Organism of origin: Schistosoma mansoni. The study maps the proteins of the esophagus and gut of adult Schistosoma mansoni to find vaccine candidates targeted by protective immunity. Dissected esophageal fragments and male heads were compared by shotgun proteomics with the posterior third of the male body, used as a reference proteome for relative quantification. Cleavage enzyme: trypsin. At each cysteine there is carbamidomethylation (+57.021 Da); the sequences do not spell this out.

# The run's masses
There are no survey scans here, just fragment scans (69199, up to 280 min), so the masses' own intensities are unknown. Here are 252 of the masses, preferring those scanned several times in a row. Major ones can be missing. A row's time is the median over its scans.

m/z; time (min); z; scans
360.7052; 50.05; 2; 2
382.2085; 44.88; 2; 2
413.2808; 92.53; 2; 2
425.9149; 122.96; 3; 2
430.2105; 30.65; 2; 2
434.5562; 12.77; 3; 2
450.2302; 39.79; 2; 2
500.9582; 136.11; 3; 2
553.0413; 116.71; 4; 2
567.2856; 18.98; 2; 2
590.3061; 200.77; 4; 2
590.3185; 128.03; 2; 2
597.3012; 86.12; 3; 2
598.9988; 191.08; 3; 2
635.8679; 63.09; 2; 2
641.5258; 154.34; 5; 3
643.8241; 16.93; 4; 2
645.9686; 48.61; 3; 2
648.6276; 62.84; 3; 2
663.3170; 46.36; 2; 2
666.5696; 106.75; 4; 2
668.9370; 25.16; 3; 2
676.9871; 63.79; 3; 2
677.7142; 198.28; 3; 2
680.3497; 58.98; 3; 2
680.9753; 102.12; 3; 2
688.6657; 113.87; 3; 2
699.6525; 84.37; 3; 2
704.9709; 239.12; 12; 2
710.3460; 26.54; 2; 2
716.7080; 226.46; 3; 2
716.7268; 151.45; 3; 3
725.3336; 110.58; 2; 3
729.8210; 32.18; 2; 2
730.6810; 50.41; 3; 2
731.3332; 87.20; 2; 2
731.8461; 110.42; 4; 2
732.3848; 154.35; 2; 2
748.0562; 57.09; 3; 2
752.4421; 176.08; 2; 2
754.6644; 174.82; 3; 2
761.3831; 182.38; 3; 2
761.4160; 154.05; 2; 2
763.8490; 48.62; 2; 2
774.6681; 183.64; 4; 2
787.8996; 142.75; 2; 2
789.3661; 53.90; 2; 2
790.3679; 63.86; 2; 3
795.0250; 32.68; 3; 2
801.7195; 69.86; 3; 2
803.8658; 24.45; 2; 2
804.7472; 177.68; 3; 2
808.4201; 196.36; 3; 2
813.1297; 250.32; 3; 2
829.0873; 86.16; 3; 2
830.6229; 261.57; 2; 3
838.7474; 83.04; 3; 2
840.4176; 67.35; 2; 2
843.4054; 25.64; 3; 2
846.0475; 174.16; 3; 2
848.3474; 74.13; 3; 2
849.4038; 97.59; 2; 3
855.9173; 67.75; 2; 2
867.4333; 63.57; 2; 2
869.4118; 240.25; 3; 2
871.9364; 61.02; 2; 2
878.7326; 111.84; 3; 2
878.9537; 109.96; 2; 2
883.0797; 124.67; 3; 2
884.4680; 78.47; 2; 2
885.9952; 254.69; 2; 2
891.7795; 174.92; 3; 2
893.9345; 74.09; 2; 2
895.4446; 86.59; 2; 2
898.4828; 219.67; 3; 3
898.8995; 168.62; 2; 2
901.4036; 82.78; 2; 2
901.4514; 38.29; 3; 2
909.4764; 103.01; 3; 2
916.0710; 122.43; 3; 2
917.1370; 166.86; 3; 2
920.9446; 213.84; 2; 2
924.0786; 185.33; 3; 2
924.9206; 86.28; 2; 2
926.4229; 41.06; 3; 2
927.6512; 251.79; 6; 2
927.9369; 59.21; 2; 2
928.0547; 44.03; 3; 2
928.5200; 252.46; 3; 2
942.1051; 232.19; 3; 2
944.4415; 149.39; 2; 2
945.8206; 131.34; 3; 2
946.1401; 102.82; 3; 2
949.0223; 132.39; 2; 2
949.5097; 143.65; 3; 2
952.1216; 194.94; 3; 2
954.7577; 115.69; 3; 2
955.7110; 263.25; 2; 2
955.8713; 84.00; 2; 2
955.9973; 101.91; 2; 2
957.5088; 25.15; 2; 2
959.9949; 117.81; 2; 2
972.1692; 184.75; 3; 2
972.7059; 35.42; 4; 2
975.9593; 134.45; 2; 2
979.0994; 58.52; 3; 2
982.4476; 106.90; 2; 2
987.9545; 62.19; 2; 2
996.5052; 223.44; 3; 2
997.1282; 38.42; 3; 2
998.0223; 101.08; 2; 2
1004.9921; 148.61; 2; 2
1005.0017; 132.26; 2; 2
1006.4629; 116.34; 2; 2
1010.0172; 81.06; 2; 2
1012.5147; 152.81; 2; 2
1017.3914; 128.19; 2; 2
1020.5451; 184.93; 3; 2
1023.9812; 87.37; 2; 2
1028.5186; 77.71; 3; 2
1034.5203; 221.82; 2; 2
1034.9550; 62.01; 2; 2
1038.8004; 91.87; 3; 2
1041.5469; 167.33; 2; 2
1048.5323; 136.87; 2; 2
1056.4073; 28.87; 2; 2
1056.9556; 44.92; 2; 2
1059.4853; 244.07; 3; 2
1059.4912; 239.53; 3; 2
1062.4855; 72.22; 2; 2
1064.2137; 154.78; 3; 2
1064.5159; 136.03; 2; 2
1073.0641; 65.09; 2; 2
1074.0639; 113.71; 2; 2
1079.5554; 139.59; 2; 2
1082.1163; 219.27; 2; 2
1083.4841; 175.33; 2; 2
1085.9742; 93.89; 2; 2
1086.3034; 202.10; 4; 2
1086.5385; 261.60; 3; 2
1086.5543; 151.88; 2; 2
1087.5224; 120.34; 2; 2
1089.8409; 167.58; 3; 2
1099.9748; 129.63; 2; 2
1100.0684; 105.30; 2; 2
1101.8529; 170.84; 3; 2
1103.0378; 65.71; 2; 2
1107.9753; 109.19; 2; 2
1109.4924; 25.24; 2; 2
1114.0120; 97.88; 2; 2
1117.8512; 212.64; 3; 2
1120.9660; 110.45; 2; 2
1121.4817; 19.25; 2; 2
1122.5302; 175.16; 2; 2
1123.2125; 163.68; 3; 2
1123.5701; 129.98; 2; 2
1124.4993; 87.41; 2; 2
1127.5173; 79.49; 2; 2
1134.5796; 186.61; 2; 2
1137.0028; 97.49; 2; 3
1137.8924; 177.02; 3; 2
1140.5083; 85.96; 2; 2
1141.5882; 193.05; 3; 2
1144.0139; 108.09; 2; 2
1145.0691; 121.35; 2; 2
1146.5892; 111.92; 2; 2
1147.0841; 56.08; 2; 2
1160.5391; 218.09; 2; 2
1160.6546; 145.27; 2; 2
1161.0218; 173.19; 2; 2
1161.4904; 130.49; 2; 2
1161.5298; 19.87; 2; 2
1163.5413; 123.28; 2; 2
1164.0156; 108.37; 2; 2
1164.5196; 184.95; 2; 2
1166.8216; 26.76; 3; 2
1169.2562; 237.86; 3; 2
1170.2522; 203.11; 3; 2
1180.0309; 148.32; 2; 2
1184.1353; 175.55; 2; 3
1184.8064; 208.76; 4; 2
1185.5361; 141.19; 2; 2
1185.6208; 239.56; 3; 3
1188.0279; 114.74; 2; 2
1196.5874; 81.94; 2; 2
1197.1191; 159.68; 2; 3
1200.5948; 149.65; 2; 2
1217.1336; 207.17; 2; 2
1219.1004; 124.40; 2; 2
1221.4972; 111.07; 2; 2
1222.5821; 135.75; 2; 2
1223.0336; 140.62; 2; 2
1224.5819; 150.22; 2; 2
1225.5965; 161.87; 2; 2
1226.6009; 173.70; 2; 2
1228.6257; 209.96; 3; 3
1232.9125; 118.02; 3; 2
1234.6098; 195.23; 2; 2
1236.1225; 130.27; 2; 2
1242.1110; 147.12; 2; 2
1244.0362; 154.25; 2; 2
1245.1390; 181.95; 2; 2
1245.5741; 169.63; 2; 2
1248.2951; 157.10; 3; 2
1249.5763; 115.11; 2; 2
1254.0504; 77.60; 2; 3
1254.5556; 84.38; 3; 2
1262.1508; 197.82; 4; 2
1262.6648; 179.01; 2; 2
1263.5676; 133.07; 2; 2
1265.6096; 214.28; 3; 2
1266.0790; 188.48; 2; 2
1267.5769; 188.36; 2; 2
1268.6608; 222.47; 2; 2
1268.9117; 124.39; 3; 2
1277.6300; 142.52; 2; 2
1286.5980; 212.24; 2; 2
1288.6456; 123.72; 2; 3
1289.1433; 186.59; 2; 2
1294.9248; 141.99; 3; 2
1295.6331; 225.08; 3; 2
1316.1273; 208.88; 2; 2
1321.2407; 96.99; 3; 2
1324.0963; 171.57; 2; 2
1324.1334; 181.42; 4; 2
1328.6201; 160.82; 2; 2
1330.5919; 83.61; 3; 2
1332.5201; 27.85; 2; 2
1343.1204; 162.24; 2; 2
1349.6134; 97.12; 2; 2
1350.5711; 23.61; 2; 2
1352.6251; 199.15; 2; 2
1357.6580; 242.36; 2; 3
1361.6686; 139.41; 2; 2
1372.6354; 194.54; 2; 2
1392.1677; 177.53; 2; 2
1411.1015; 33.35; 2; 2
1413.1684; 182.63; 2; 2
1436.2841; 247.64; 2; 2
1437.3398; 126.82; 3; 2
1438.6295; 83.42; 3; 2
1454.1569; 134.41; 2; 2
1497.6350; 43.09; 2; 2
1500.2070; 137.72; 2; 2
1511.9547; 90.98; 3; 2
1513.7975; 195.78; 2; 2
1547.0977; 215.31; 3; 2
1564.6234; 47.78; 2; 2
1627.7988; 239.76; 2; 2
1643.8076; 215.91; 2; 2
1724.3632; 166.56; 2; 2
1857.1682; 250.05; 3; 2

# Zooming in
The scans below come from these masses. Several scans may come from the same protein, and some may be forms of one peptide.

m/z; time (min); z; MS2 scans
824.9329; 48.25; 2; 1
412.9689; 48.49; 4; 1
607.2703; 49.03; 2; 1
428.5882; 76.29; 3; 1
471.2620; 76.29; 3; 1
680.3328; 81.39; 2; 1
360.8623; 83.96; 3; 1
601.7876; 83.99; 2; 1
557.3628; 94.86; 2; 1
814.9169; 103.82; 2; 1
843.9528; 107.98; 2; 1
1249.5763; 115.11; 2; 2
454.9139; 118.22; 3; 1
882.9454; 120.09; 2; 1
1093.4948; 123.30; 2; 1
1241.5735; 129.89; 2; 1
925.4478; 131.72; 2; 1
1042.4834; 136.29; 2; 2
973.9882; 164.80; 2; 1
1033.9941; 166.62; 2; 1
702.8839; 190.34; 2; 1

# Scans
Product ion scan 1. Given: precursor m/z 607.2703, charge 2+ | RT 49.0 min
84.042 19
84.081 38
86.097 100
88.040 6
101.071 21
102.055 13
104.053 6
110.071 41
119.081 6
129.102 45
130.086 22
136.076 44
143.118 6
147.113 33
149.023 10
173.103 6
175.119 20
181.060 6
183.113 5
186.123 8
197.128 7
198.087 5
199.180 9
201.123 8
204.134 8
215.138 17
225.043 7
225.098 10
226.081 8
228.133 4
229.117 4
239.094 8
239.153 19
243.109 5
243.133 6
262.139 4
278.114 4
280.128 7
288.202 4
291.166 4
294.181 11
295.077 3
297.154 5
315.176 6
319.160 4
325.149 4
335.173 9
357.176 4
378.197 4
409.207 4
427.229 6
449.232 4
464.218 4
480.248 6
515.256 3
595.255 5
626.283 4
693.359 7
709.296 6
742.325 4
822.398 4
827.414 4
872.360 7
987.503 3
Likeliest peptide: QNVYNMEGMK
Confidence: confident
From: Cell polarity protein (A0A5K4ELY6)
Assignments: 84.081 [K-17 immonium]; 101.071 [a1]; 102.055 [E immonium]; 104.053 [M immonium]; 129.102 [y1-18]; 130.086 [y1-17]; 136.076 [Y immonium]; 147.113 [y1]; 225.098 [b2-18]; 226.081 [b2-17]; 243.109 [b2]; 325.149 [b3-17]; 335.173 [y3]; 464.218 [y4]; 595.255 [y5]; 709.296 [y6]; 872.360 [y7]

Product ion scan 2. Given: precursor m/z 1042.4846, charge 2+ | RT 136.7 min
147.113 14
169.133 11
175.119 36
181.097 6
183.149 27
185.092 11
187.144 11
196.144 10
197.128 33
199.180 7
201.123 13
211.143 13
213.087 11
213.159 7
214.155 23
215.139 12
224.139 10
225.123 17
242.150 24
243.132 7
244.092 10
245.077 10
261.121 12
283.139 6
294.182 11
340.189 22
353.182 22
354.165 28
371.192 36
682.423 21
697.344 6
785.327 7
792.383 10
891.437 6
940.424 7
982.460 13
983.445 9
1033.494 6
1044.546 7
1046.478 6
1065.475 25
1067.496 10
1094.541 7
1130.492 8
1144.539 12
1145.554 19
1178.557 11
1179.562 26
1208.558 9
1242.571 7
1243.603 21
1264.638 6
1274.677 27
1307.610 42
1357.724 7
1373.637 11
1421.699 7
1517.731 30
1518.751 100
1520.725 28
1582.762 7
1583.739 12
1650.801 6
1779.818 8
Likeliest peptide: QLEMPIEIM[Oxidation]CTATCITR at M+1
Confidence: likely
From: Cell polarity protein (A0A5K4ELY6), if the peptide is right
Assignments: 175.119 [y1]; 214.155 [a2]; 224.139 [b2-18]; 225.123 [b2-17]; 242.150 [b2]; 340.189 [int(PIE)]; 353.182 [b3-18]; 354.165 [b3-17]; 371.192 [b3]; 1065.475 [y9-64]; 1178.557 [y10-64]; 1179.562 [y10-64 13C]; 1242.571 [y10]; 1307.610 [y11-64]

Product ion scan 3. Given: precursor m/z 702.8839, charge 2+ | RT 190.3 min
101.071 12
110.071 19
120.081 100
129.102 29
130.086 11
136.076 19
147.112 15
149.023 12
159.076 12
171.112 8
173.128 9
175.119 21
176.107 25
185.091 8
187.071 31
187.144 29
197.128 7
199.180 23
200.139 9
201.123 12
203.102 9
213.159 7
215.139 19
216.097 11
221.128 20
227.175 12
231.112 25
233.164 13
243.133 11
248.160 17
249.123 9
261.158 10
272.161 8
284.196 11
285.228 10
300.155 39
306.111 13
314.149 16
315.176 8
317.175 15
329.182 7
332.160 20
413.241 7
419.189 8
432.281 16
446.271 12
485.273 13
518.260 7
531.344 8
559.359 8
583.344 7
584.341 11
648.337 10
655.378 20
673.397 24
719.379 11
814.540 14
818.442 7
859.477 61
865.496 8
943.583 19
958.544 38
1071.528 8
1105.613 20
Likeliest peptide: GELFVWNLLTGR
Confidence: confident
From: Cell polarity protein (A0A5K4ELY6)
Assignments: 120.081 [F immonium]; 159.076 [a2]; 175.119 [y1]; 187.071 [b2]; 272.161 [a3]; 300.155 [b3]; 315.176 [y3-18]; 446.271 [y4]; 559.359 [y5]; 673.397 [y6]; 859.477 [y7]; 958.544 [y8]; 1105.613 [y9]

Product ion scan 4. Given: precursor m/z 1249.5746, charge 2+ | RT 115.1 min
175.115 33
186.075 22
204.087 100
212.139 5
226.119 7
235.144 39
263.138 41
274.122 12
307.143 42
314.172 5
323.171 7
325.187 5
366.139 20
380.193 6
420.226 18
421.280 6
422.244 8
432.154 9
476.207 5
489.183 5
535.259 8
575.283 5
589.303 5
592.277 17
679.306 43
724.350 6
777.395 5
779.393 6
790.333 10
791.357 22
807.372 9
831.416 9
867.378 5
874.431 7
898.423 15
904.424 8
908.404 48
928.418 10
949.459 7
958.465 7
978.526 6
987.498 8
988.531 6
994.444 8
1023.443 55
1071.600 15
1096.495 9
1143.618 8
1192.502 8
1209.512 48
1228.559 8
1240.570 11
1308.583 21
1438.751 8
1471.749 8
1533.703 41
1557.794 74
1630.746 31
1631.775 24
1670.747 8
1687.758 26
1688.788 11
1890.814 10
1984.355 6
Likeliest peptide: YVVTGSGM[Oxidation]GPPQVWDTQSGDLCK
Confidence: confident
From: Cell polarity protein (A0A5K4ELY6)
Assignments: 226.119 [int(PQ)]; 235.144 [a2]; 263.138 [b2]; 274.122 [int(LC)]; 307.143 [y2]; 323.171 [int(PPQ)]; 325.187 [int(PQV)]; 380.193 [int(GPPQ)]; 420.226 [y3]; 535.259 [y4]; 589.303 [b6-18]; 592.277 [y5]; 679.306 [y6]; 790.333 [y7-17]; 807.372 [y7]; 908.404 [y8]; 1023.443 [y9]; 1192.502 [y10-17]; 1209.512 [y10]; 1240.570 [precursor-18^2]; 1308.583 [y11]; 1533.703 [y13]; 1630.746 [y14]; 1670.747 [y15-17]; 1687.758 [y15]

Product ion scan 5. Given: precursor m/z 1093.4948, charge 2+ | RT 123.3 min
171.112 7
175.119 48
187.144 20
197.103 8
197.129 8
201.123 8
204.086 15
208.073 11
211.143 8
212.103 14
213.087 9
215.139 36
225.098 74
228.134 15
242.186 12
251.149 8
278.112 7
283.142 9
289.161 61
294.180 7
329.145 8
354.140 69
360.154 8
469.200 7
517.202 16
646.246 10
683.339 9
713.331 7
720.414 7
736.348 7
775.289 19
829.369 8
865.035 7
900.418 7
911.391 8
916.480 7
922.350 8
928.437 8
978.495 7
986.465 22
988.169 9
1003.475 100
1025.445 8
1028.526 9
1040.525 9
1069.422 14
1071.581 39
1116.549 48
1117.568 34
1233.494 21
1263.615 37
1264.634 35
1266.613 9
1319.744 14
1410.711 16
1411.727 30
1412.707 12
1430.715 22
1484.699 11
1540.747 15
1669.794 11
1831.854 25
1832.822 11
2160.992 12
Likeliest peptide: SHEYEEFFLPSSTLNDNR at M+1
Confidence: confident
From: Cell polarity protein (A0A5K4ELY6)
Assignments: 175.119 [y1]; 187.144 [int(TL-28)]; 197.103 [a2]; 197.129 [int(TL-18)]; 211.143 [int(LP)]; 215.139 [int(TL)]; 225.098 [b2]; 228.134 [int(LN)]; 289.161 [y2]; 354.140 [b3]; 517.202 [b4]; 646.246 [b5]; 775.289 [b6]; 922.350 [b7]; 986.465 [y9-17]; 1003.475 [y9]; 1069.422 [b8]; 1116.549 [y10]; 1263.615 [y11]; 1410.711 [y12]; 1411.727 [y12 13C]; 1831.854 [y15]

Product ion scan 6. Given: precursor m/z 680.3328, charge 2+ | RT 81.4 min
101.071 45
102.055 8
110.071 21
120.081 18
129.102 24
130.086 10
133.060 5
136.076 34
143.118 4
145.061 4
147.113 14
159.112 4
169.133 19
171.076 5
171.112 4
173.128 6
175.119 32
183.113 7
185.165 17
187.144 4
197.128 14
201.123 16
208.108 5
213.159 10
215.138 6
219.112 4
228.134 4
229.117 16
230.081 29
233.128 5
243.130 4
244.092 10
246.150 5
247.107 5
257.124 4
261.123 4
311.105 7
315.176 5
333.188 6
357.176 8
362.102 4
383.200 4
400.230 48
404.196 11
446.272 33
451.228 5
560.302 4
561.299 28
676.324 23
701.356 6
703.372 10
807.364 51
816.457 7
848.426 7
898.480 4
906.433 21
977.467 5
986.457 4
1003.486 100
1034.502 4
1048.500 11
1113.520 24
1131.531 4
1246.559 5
Likeliest peptide: IDQPVMDDLSAR
Confidence: confident
From: Cell polarity protein (A0A5K4ELY6)
Assignments: 101.071 [Q immonium]; 169.133 [int(PV-28)]; 175.119 [y1]; 197.128 [int(PV)]; 201.123 [a2]; 229.117 [b2]; 244.092 [int(DQ)]; 315.176 [y3-18]; 333.188 [y3]; 357.176 [b3]; 362.102 [int(MDD)]; 446.272 [y4]; 561.299 [y5]; 676.324 [y6]; 807.364 [y7]; 906.433 [y8]; 986.457 [y9-17]; 1003.486 [y9]; 1246.559 [y11]

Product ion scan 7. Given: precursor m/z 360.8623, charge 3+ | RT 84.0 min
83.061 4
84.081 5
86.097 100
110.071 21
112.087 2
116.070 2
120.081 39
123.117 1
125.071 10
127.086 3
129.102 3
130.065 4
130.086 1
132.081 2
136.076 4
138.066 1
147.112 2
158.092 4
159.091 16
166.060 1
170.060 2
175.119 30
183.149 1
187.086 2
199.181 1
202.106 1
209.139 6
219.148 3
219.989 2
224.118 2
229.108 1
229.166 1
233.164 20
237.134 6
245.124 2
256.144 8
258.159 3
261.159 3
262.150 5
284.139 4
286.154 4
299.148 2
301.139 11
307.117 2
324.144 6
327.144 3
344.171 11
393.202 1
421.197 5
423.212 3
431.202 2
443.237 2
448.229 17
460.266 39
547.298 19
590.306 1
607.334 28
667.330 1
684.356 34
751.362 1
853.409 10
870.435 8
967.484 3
Likeliest peptide: LPWHVWSR
Confidence: confident
From: Cell polarity protein (A0A5K4ELY6)
Assignments: 86.097 [L/I immonium]; 110.071 [H immonium]; 112.087 [R-17 immonium]; 158.092 [y1-17]; 159.091 [W immonium]; 175.119 [y1]; 183.149 [a2]; 209.139 [int(HV-28)]; 237.134 [int(HV)]; 245.124 [y2-17]; 256.144 [int(PW-28)]; 258.159 [int(VW-28)]; 262.150 [y2]; 284.139 [int(PW)]; 286.154 [int(VW)]; 324.144 [int(WH)]; 421.197 [int(PWH)]; 423.212 [int(WHV)]; 431.202 [y3-17]; 448.229 [y3]; 547.298 [y4]; 667.330 [y5-17]; 684.356 [y5]; 853.409 [y6-17]; 870.435 [y6]; 967.484 [y7]

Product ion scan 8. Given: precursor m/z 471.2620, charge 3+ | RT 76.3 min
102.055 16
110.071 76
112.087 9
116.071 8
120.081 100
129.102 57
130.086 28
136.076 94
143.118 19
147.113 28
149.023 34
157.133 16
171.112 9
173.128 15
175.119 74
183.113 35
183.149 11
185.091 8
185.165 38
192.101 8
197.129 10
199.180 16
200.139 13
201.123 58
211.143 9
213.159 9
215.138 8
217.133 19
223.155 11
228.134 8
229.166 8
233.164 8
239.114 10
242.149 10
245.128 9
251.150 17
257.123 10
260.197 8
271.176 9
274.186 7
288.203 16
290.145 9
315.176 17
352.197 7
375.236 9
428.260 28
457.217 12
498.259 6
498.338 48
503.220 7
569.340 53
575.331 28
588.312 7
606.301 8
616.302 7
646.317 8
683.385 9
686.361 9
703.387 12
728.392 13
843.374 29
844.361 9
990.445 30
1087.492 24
Likeliest peptide: YTTHLLNPPSIR
Confidence: confident
From: Cell polarity protein (A0A5K4ELY6)
Assignments: 110.071 [H immonium]; 112.087 [R-17 immonium]; 136.076 [Y immonium]; 175.119 [y1]; 228.134 [y4-17^2]; 271.176 [y2-17]; 288.203 [y2]; 352.197 [int(THL)]; 375.236 [y3]; 503.220 [b4]; 569.340 [y5]; 588.312 [a5]; 616.302 [b5]; 683.385 [y6]
Probable co-eluting peptide: EVPPFSEEHWR, charge 3, m/z 471.56; its peaks: 498.259 [y3]; 843.374 [y6]; 990.445 [y7]; 1087.492 [y8]

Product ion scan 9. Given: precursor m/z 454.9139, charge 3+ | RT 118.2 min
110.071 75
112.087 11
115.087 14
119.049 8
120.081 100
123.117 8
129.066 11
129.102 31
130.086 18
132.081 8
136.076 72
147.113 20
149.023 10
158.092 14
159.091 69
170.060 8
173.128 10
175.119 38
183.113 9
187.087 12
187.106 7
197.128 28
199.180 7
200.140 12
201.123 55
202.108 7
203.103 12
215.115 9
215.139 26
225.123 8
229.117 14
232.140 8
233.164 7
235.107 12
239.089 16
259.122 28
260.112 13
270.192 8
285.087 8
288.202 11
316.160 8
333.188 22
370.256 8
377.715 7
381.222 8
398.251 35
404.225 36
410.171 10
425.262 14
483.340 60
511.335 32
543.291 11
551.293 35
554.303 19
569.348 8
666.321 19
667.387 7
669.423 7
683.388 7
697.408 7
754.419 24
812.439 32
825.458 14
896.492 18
Likeliest peptide: RLQLWDFATGR
Confidence: confident
From: Cell polarity protein (A0A5K4ELY6)
Assignments: 112.087 [R-17 immonium]; 120.081 [F immonium]; 158.092 [y1-17]; 159.091 [W immonium]; 175.119 [y1]; 215.115 [y2-17]; 232.140 [y2]; 270.192 [b2]; 316.160 [y3-17]; 333.188 [y3]; 370.256 [a3]; 381.222 [b3-17]; 398.251 [b3]; 404.225 [y4]; 483.340 [a4]; 511.335 [b4]; 551.293 [y5]; 666.321 [y6]; 669.423 [a5]; 697.408 [b5]; 812.439 [b6]

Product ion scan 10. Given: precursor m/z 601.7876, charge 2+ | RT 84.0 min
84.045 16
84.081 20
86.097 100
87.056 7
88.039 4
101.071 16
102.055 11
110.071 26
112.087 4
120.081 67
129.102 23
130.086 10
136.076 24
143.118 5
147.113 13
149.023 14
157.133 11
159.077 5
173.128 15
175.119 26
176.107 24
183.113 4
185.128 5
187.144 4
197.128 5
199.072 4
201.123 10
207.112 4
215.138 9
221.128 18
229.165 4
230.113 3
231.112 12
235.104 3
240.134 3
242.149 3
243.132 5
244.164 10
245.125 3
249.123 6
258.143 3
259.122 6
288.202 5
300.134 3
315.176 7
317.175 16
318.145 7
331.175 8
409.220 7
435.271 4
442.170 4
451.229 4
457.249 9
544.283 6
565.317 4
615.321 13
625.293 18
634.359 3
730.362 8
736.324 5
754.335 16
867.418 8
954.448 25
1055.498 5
Likeliest peptide: FTSLESEFSR
Confidence: confident
From: Cell polarity protein (A0A5K4ELY6)
Assignments: 84.045 [E-18 immonium]; 86.097 [L/I immonium]; 102.055 [E immonium]; 112.087 [R-17 immonium]; 120.081 [F immonium]; 173.128 [int(SL-28)]; 175.119 [y1]; 183.113 [int(SL-18)]; 201.123 [int(SL)]; 215.138 [int(LE-28)]; 221.128 [a2]; 231.112 [b2-18]; 243.132 [int(LE)]; 245.125 [y2-17]; 249.123 [b2]; 318.145 [b3-18]; 409.220 [y3]; 625.293 [y5]; 736.324 [y6-18]; 754.335 [y6]; 867.418 [y7]; 954.448 [y8]; 1055.498 [y9]

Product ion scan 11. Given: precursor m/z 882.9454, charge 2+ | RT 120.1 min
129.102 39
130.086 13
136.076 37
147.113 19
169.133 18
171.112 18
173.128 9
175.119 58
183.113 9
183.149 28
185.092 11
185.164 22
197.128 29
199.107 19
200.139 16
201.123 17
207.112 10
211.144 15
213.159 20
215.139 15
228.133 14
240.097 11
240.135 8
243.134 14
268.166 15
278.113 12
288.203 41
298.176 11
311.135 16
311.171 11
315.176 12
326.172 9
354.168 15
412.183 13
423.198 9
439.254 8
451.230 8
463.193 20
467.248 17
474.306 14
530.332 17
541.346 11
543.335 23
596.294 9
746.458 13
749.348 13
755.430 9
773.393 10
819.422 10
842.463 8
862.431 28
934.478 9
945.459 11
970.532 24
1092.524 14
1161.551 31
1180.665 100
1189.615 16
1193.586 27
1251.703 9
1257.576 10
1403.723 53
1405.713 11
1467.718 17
Likeliest peptide: TPVPITFM[Oxidation]GTDDSIVR
Confidence: probable
From: Cell polarity protein (A0A5K4ELY6)
Assignments: 171.112 [a2]; 175.119 [y1]; 199.107 [b2]; 298.176 [b3]; 474.306 [y4]; 862.431 [y8]; 945.459 [y9-64]; 1092.524 [y10-64]; 1193.586 [y11-64]; 1257.576 [y11]; 1403.723 [y13-64]; 1467.718 [y13]

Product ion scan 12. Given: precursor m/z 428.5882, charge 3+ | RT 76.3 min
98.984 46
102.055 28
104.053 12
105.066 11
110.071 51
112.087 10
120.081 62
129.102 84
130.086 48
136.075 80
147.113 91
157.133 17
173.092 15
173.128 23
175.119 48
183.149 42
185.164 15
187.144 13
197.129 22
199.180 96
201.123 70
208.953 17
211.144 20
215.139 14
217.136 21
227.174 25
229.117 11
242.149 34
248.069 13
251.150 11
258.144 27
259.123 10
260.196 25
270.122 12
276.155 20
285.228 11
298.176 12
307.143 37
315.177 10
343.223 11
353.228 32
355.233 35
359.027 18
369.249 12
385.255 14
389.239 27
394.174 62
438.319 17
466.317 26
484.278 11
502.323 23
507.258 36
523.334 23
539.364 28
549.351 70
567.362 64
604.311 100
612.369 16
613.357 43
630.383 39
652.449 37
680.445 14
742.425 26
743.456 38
Likeliest peptide: RPVITLPLSCK
Confidence: confident
From: Tetraspanin (A0A3Q0KUF4)
Assignments: 112.087 [R-17 immonium]; 129.102 [y1-18]; 130.086 [y1-17]; 147.113 [y1]; 298.176 [int(PLS)]; 307.143 [y2]; 353.228 [b3]; 394.174 [y3]; 438.319 [a4]; 466.317 [b4]; 507.258 [y4]; 539.364 [a5]; 549.351 [b5-18]; 567.362 [b5]; 604.311 [y5]; 652.449 [a6]; 680.445 [b6]
Probable co-eluting peptide: LLQLLEK, charge 2, m/z 428.78; its peaks: 227.174 [b2]; 276.155 [y2]; 355.233 [b3]; 389.239 [y3]; 502.323 [y4]; 630.383 [y5]

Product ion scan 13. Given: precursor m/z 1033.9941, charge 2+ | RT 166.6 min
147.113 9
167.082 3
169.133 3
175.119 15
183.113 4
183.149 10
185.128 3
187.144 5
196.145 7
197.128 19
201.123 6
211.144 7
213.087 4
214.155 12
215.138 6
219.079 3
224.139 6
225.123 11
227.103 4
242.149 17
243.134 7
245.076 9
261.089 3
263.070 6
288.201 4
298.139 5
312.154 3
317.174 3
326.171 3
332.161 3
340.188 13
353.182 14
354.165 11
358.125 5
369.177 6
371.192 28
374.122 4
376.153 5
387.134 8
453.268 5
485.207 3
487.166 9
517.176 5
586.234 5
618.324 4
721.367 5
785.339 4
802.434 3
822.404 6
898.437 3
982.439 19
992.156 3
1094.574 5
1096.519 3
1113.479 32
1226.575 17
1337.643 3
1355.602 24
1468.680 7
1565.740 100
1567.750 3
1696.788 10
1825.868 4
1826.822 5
Likeliest peptide: QLEMPIEIMCTATCITR
Confidence: confident
From: Cell polarity protein (A0A5K4ELY6)
Assignments: 175.119 [y1]; 183.149 [int(PI-28)]; 187.144 [int(IT-28)]; 197.128 [int(IT-18)]; 211.144 [int(PI)]; 214.155 [a2]; 215.138 [int(IT)]; 224.139 [b2-18]; 225.123 [b2-17]; 242.149 [b2]; 243.134 [int(LE)]; 261.089 [int(EM)]; 340.188 [int(PIE)]; 353.182 [b3-18]; 354.165 [b3-17]; 371.192 [b3]; 453.268 [int(PIEI)]; 485.207 [b4-17]; 721.367 [y6]; 822.404 [y7]; 982.439 [y8]; 1113.479 [y9]; 1226.575 [y10]; 1355.602 [y11]; 1468.680 [y12]; 1565.740 [y13]; 1696.788 [y14]

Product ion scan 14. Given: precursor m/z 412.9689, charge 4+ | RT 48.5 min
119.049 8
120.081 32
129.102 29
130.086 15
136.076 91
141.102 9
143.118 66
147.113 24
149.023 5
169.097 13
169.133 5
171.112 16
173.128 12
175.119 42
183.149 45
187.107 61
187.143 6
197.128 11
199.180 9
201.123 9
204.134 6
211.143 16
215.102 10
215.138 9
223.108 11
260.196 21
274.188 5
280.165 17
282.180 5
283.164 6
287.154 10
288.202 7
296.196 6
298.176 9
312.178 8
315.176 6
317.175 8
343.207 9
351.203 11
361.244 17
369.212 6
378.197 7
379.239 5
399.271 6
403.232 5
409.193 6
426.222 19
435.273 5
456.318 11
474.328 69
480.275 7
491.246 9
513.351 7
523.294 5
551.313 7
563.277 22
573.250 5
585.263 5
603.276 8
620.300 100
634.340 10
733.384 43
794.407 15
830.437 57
Likeliest peptide: APLSVTSYPIGHNHR
Confidence: confident
From: Cell polarity protein (A0A5K4ELY6)
Assignments: 136.076 [Y immonium]; 141.102 [a2]; 169.097 [b2]; 175.119 [y1]; 280.165 [int(PLS-18)]; 282.180 [b3]; 298.176 [int(PLS)]; 312.178 [y2]; 351.203 [b4-18]; 369.212 [b4]; 409.193 [y3-17]; 426.222 [y3]; 551.313 [b6-18]; 563.277 [y4]; 603.276 [y5-17]; 620.300 [y5]; 733.384 [y6]; 830.437 [y7]

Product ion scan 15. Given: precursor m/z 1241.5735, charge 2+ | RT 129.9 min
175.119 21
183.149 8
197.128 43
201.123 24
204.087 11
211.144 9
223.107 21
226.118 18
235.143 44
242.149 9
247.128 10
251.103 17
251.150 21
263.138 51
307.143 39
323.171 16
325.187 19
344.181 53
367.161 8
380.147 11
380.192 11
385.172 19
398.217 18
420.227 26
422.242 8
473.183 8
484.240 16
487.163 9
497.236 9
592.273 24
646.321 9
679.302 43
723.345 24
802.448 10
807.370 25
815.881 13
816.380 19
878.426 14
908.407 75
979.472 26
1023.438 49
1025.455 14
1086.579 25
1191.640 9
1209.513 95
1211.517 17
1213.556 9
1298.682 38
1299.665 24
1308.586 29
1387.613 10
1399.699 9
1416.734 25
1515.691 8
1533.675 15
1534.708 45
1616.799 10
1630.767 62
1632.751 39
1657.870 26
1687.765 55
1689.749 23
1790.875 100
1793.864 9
Against scan 4, this peptide measures about 16.00 Da lighter. The peaks in common include scan 4's y7, y8, y9, y10, y11, y13, y14 and y15.
Likeliest peptide: YVVTGSGMGPPQVWDTQSGDLCK
Confidence: confident
From: Cell polarity protein (A0A5K4ELY6)
Assignments: 201.123 [int(VT)]; 226.118 [int(PQ)]; 235.143 [a2]; 263.138 [b2]; 307.143 [y2]; 323.171 [int(PPQ)]; 325.187 [int(PQV)]; 380.192 [int(GPPQ)]; 420.227 [y3]; 592.273 [y5]; 646.321 [b7-18]; 679.302 [y6]; 723.345 [int(PPQVWD)]; 807.370 [y7]; 815.881 [y14^2]; 816.380 [y14^2 13C]; 908.407 [y8]; 1023.438 [y9]; 1209.513 [y10]; 1308.586 [y11]; 1515.691 [y13-18]; 1533.675 [y13]; 1630.767 [y14]; 1687.765 [y15]

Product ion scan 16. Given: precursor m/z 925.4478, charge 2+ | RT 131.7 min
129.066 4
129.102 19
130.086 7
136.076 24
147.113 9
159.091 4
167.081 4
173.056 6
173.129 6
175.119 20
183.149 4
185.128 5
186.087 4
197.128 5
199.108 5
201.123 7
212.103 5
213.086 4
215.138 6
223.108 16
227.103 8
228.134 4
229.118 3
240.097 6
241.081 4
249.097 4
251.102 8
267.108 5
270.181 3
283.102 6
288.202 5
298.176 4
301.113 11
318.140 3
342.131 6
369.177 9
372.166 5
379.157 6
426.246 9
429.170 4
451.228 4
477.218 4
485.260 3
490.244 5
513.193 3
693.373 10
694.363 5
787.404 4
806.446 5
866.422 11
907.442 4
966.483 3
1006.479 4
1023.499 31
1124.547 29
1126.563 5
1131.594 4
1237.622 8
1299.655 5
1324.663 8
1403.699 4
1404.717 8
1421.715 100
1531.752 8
Likeliest peptide: DGQQPSLTGCIGSFNIR
Confidence: confident
From: Cell polarity protein (A0A5K4ELY6)
Assignments: 173.056 [b2]; 173.129 [int(SL-28)]; 175.119 [y1]; 186.087 [int(GQ)]; 197.128 [int(LT-18)]; 201.123 [int(SL)]; 215.138 [int(LT)]; 228.134 [int(NI)]; 283.102 [b3-18]; 288.202 [y2]; 298.176 [int(PSL)]; 301.113 [b3]; 429.170 [b4]; 693.373 [y6]; 806.446 [y7]; 966.483 [y8]; 1006.479 [y9-17]; 1023.499 [y9]; 1124.547 [y10]; 1237.622 [y11]; 1324.663 [y12]; 1403.699 [y13-18]; 1421.715 [y13]; 1531.752 [y14-18]

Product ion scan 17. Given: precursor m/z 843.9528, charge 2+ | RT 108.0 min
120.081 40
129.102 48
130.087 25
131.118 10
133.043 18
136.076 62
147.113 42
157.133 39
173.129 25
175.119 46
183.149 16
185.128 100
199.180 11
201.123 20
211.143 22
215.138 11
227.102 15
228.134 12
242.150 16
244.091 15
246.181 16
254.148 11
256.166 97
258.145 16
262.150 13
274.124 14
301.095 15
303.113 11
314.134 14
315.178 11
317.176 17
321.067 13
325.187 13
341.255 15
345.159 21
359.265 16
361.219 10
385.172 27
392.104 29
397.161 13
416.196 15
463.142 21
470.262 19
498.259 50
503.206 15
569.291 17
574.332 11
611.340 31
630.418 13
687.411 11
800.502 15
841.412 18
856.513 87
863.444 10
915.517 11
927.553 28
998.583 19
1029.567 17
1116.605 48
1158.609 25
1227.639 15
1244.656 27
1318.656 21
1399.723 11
Likeliest peptide: LAAICCAAPESAIIVK
Confidence: confident
From: Cell polarity protein (A0A5K4ELY6)
Assignments: 129.102 [y1-18]; 130.087 [y1-17]; 133.043 [C(cam) immonium]; 147.113 [y1]; 157.133 [a2]; 185.128 [b2]; 246.181 [y2]; 256.166 [b3]; 303.113 [int(CAA)]; 314.134 [int(PES)]; 341.255 [y3-18]; 345.159 [int(AIC)]; 359.265 [y3]; 385.172 [int(APES)]; 392.104 [int(CCA)]; 416.196 [int(AAIC)]; 463.142 [int(CCAA)]; 498.259 [int(PESAI)]; 611.340 [int(PESAII)]; 630.418 [y6]; 856.513 [y8]; 927.553 [y9]; 998.583 [y10]; 1158.609 [y11]; 1318.656 [y12]
Probable co-eluting peptide: SDIQQSNDLLNVVSR, charge 2, m/z 844.43; its peaks: 175.119 [y1]; 262.150 [y2]; 361.219 [y3]; 574.332 [y5]; 687.411 [y6]; 800.502 [y7]; 1029.567 [y9]; 1116.605 [y10]; 1244.656 [y11]

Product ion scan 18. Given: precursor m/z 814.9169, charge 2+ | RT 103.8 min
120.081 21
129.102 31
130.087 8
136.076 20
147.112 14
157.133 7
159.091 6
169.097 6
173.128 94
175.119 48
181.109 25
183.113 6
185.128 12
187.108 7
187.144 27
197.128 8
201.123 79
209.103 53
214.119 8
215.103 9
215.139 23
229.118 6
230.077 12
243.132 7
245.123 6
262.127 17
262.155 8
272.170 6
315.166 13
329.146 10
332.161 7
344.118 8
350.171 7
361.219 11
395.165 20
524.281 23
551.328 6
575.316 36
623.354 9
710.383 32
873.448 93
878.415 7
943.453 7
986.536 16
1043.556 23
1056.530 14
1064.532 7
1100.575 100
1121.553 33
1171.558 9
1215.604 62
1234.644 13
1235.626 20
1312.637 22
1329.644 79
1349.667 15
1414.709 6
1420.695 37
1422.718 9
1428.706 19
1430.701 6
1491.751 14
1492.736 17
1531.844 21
Likeliest peptide: TVVNDGGIYSVYVSR
Confidence: confident
From: Cell polarity protein (A0A5K4ELY6)
Assignments: 136.076 [Y immonium]; 169.097 [int(SV-18)]; 173.128 [a2]; 175.119 [y1]; 183.113 [b2-18]; 187.108 [int(SV)]; 201.123 [b2]; 214.119 [int(VN)]; 230.077 [int(ND)]; 245.123 [y2-17]; 262.155 [y2]; 329.146 [int(VND)]; 332.161 [int(YSV-18)]; 344.118 [int(NDGG)]; 350.171 [int(YSV)]; 361.219 [y3]; 524.281 [y4]; 623.354 [y5]; 710.383 [y6]; 873.448 [y7]; 986.536 [y8]; 1043.556 [y9]; 1100.575 [y10]; 1215.604 [y11]; 1312.637 [y12-17]; 1329.644 [y12]; 1349.667 [b13-18]; 1428.706 [y13]

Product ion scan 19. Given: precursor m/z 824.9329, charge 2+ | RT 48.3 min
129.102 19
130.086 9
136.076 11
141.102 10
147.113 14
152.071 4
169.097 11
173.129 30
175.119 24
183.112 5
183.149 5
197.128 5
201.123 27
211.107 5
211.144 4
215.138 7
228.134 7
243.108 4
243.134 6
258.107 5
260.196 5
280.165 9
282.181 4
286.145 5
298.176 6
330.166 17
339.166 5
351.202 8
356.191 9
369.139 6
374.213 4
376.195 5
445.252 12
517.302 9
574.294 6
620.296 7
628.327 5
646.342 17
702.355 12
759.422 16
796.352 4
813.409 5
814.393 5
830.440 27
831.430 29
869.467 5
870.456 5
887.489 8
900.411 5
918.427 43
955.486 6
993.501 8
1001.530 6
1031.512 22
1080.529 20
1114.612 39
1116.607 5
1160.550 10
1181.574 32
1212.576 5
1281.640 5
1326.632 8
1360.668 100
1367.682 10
Same neutral mass as scan 14, at another charge and at about the same time. Recurring here: that scan's b2, b3, y1, y5 and y7.
Likeliest peptide: APLSVTSYPIGHNHR
Confidence: confident
From: Cell polarity protein (A0A5K4ELY6)
Assignments: 136.076 [Y immonium]; 141.102 [a2]; 169.097 [b2]; 175.119 [y1]; 280.165 [int(PLS-18)]; 282.181 [b3]; 298.176 [int(PLS)]; 351.202 [b4-18]; 620.296 [y5]; 813.409 [y7-17]; 830.440 [y7]; 993.501 [y8]; 1080.529 [y9]; 1181.574 [y10]; 1367.682 [y12]

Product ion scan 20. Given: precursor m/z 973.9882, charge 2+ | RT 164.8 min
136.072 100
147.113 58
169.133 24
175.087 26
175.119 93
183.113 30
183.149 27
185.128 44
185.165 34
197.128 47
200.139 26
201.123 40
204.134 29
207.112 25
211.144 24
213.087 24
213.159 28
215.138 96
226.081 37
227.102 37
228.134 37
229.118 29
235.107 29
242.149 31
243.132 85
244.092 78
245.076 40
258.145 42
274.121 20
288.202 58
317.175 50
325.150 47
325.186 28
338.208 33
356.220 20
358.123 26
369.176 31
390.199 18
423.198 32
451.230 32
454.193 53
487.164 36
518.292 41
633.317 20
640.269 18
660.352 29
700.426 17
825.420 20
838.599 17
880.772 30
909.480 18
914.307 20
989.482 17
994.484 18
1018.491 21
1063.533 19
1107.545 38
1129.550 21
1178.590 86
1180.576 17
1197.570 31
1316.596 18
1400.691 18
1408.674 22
Likeliest peptide: EILAYLDGYSNEYLVGK
Confidence: probable
From: Cell polarity protein (A0A5K4ELY6)
Assignments: 147.113 [y1]; 204.134 [y2]; 215.138 [a2]; 243.132 [b2]; 338.208 [b3-18]; 356.220 [b3]; 909.480 [y8]; 1107.545 [b10-18]; 1129.550 [y10]

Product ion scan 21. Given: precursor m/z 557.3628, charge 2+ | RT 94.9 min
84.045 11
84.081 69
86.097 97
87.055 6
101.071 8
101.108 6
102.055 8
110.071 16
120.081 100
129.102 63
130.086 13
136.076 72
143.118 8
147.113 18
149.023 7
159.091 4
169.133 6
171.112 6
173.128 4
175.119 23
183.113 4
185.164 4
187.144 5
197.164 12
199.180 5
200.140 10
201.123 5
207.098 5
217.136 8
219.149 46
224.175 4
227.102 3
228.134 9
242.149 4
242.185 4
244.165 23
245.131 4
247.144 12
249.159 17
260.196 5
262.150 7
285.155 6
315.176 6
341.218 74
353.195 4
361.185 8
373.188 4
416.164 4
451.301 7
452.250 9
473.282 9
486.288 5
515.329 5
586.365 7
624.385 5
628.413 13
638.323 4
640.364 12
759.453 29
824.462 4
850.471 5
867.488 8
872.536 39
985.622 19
Likeliest peptide: KLIMLQVLR
Confidence: confident
From: Cell polarity protein (A0A5K4ELY6)
Assignments: 84.045 [Q-17 immonium]; 84.081 [K-17 immonium]; 86.097 [L/I immonium]; 101.071 [Q immonium]; 101.108 [a1]; 175.119 [y1]; 224.175 [b2-18]; 242.185 [b2]; 341.218 [int(LQV)]; 373.188 [int(MLQ)]; 515.329 [y4]; 628.413 [y5]; 759.453 [y6]; 872.536 [y7]; 985.622 [y8]

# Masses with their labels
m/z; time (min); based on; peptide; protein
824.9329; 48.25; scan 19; APLSVTSYPIGHNHR; Cell polarity protein (A0A5K4ELY6)
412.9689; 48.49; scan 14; APLSVTSYPIGHNHR; Cell polarity protein (A0A5K4ELY6)
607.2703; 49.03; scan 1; QNVYNMEGMK; Cell polarity protein (A0A5K4ELY6)
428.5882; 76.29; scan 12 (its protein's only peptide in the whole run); RPVITLPLSCK; Tetraspanin (A0A3Q0KUF4) (rests on one peptide)
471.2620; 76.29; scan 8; YTTHLLNPPSIR; Cell polarity protein (A0A5K4ELY6)
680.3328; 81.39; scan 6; IDQPVMDDLSAR; Cell polarity protein (A0A5K4ELY6)
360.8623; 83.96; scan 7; LPWHVWSR; Cell polarity protein (A0A5K4ELY6)
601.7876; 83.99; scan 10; FTSLESEFSR; Cell polarity protein (A0A5K4ELY6)
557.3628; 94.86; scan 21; KLIMLQVLR; Cell polarity protein (A0A5K4ELY6)
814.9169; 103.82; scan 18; TVVNDGGIYSVYVSR; Cell polarity protein (A0A5K4ELY6)
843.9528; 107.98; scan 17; LAAICCAAPESAIIVK; Cell polarity protein (A0A5K4ELY6)
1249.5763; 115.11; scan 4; YVVTGSGM[Oxidation]GPPQVWDTQSGDLCK; Cell polarity protein (A0A5K4ELY6)
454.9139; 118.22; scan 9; RLQLWDFATGR; Cell polarity protein (A0A5K4ELY6)
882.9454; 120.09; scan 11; TPVPITFM[Oxidation]GTDDSIVR; Cell polarity protein (A0A5K4ELY6)
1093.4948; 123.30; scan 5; SHEYEEFFLPSSTLNDNR at M+1; Cell polarity protein (A0A5K4ELY6)
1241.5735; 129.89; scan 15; YVVTGSGMGPPQVWDTQSGDLCK; Cell polarity protein (A0A5K4ELY6)
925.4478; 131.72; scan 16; DGQQPSLTGCIGSFNIR; Cell polarity protein (A0A5K4ELY6)
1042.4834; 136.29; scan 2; QLEMPIEIM[Oxidation]CTATCITR at M+1 (uncertain); Cell polarity protein (A0A5K4ELY6), if the peptide is right
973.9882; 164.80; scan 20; EILAYLDGYSNEYLVGK; Cell polarity protein (A0A5K4ELY6)
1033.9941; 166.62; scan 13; QLEMPIEIMCTATCITR; Cell polarity protein (A0A5K4ELY6)
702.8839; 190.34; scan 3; GELFVWNLLTGR; Cell polarity protein (A0A5K4ELY6)

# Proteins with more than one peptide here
- Scans 1, 3, 4, 5, 6, 7, 8, 9, 10, 11, 13, 14, 15, 16, 17, 18, 19, 20 and 21: 17 peptides of Cell polarity protein (A0A5K4ELY6). These scans cover residues 595-620, 687-701, 744-751, 929-946, 1041-1052, 1167-1183, 1227-1243, 2192-2207, 2247-2261, 2278-2299, 2311-2333, 2378-2405, 2517-2528 and 2660-2668 of its 2704 residues. Scan 2 may belong here too.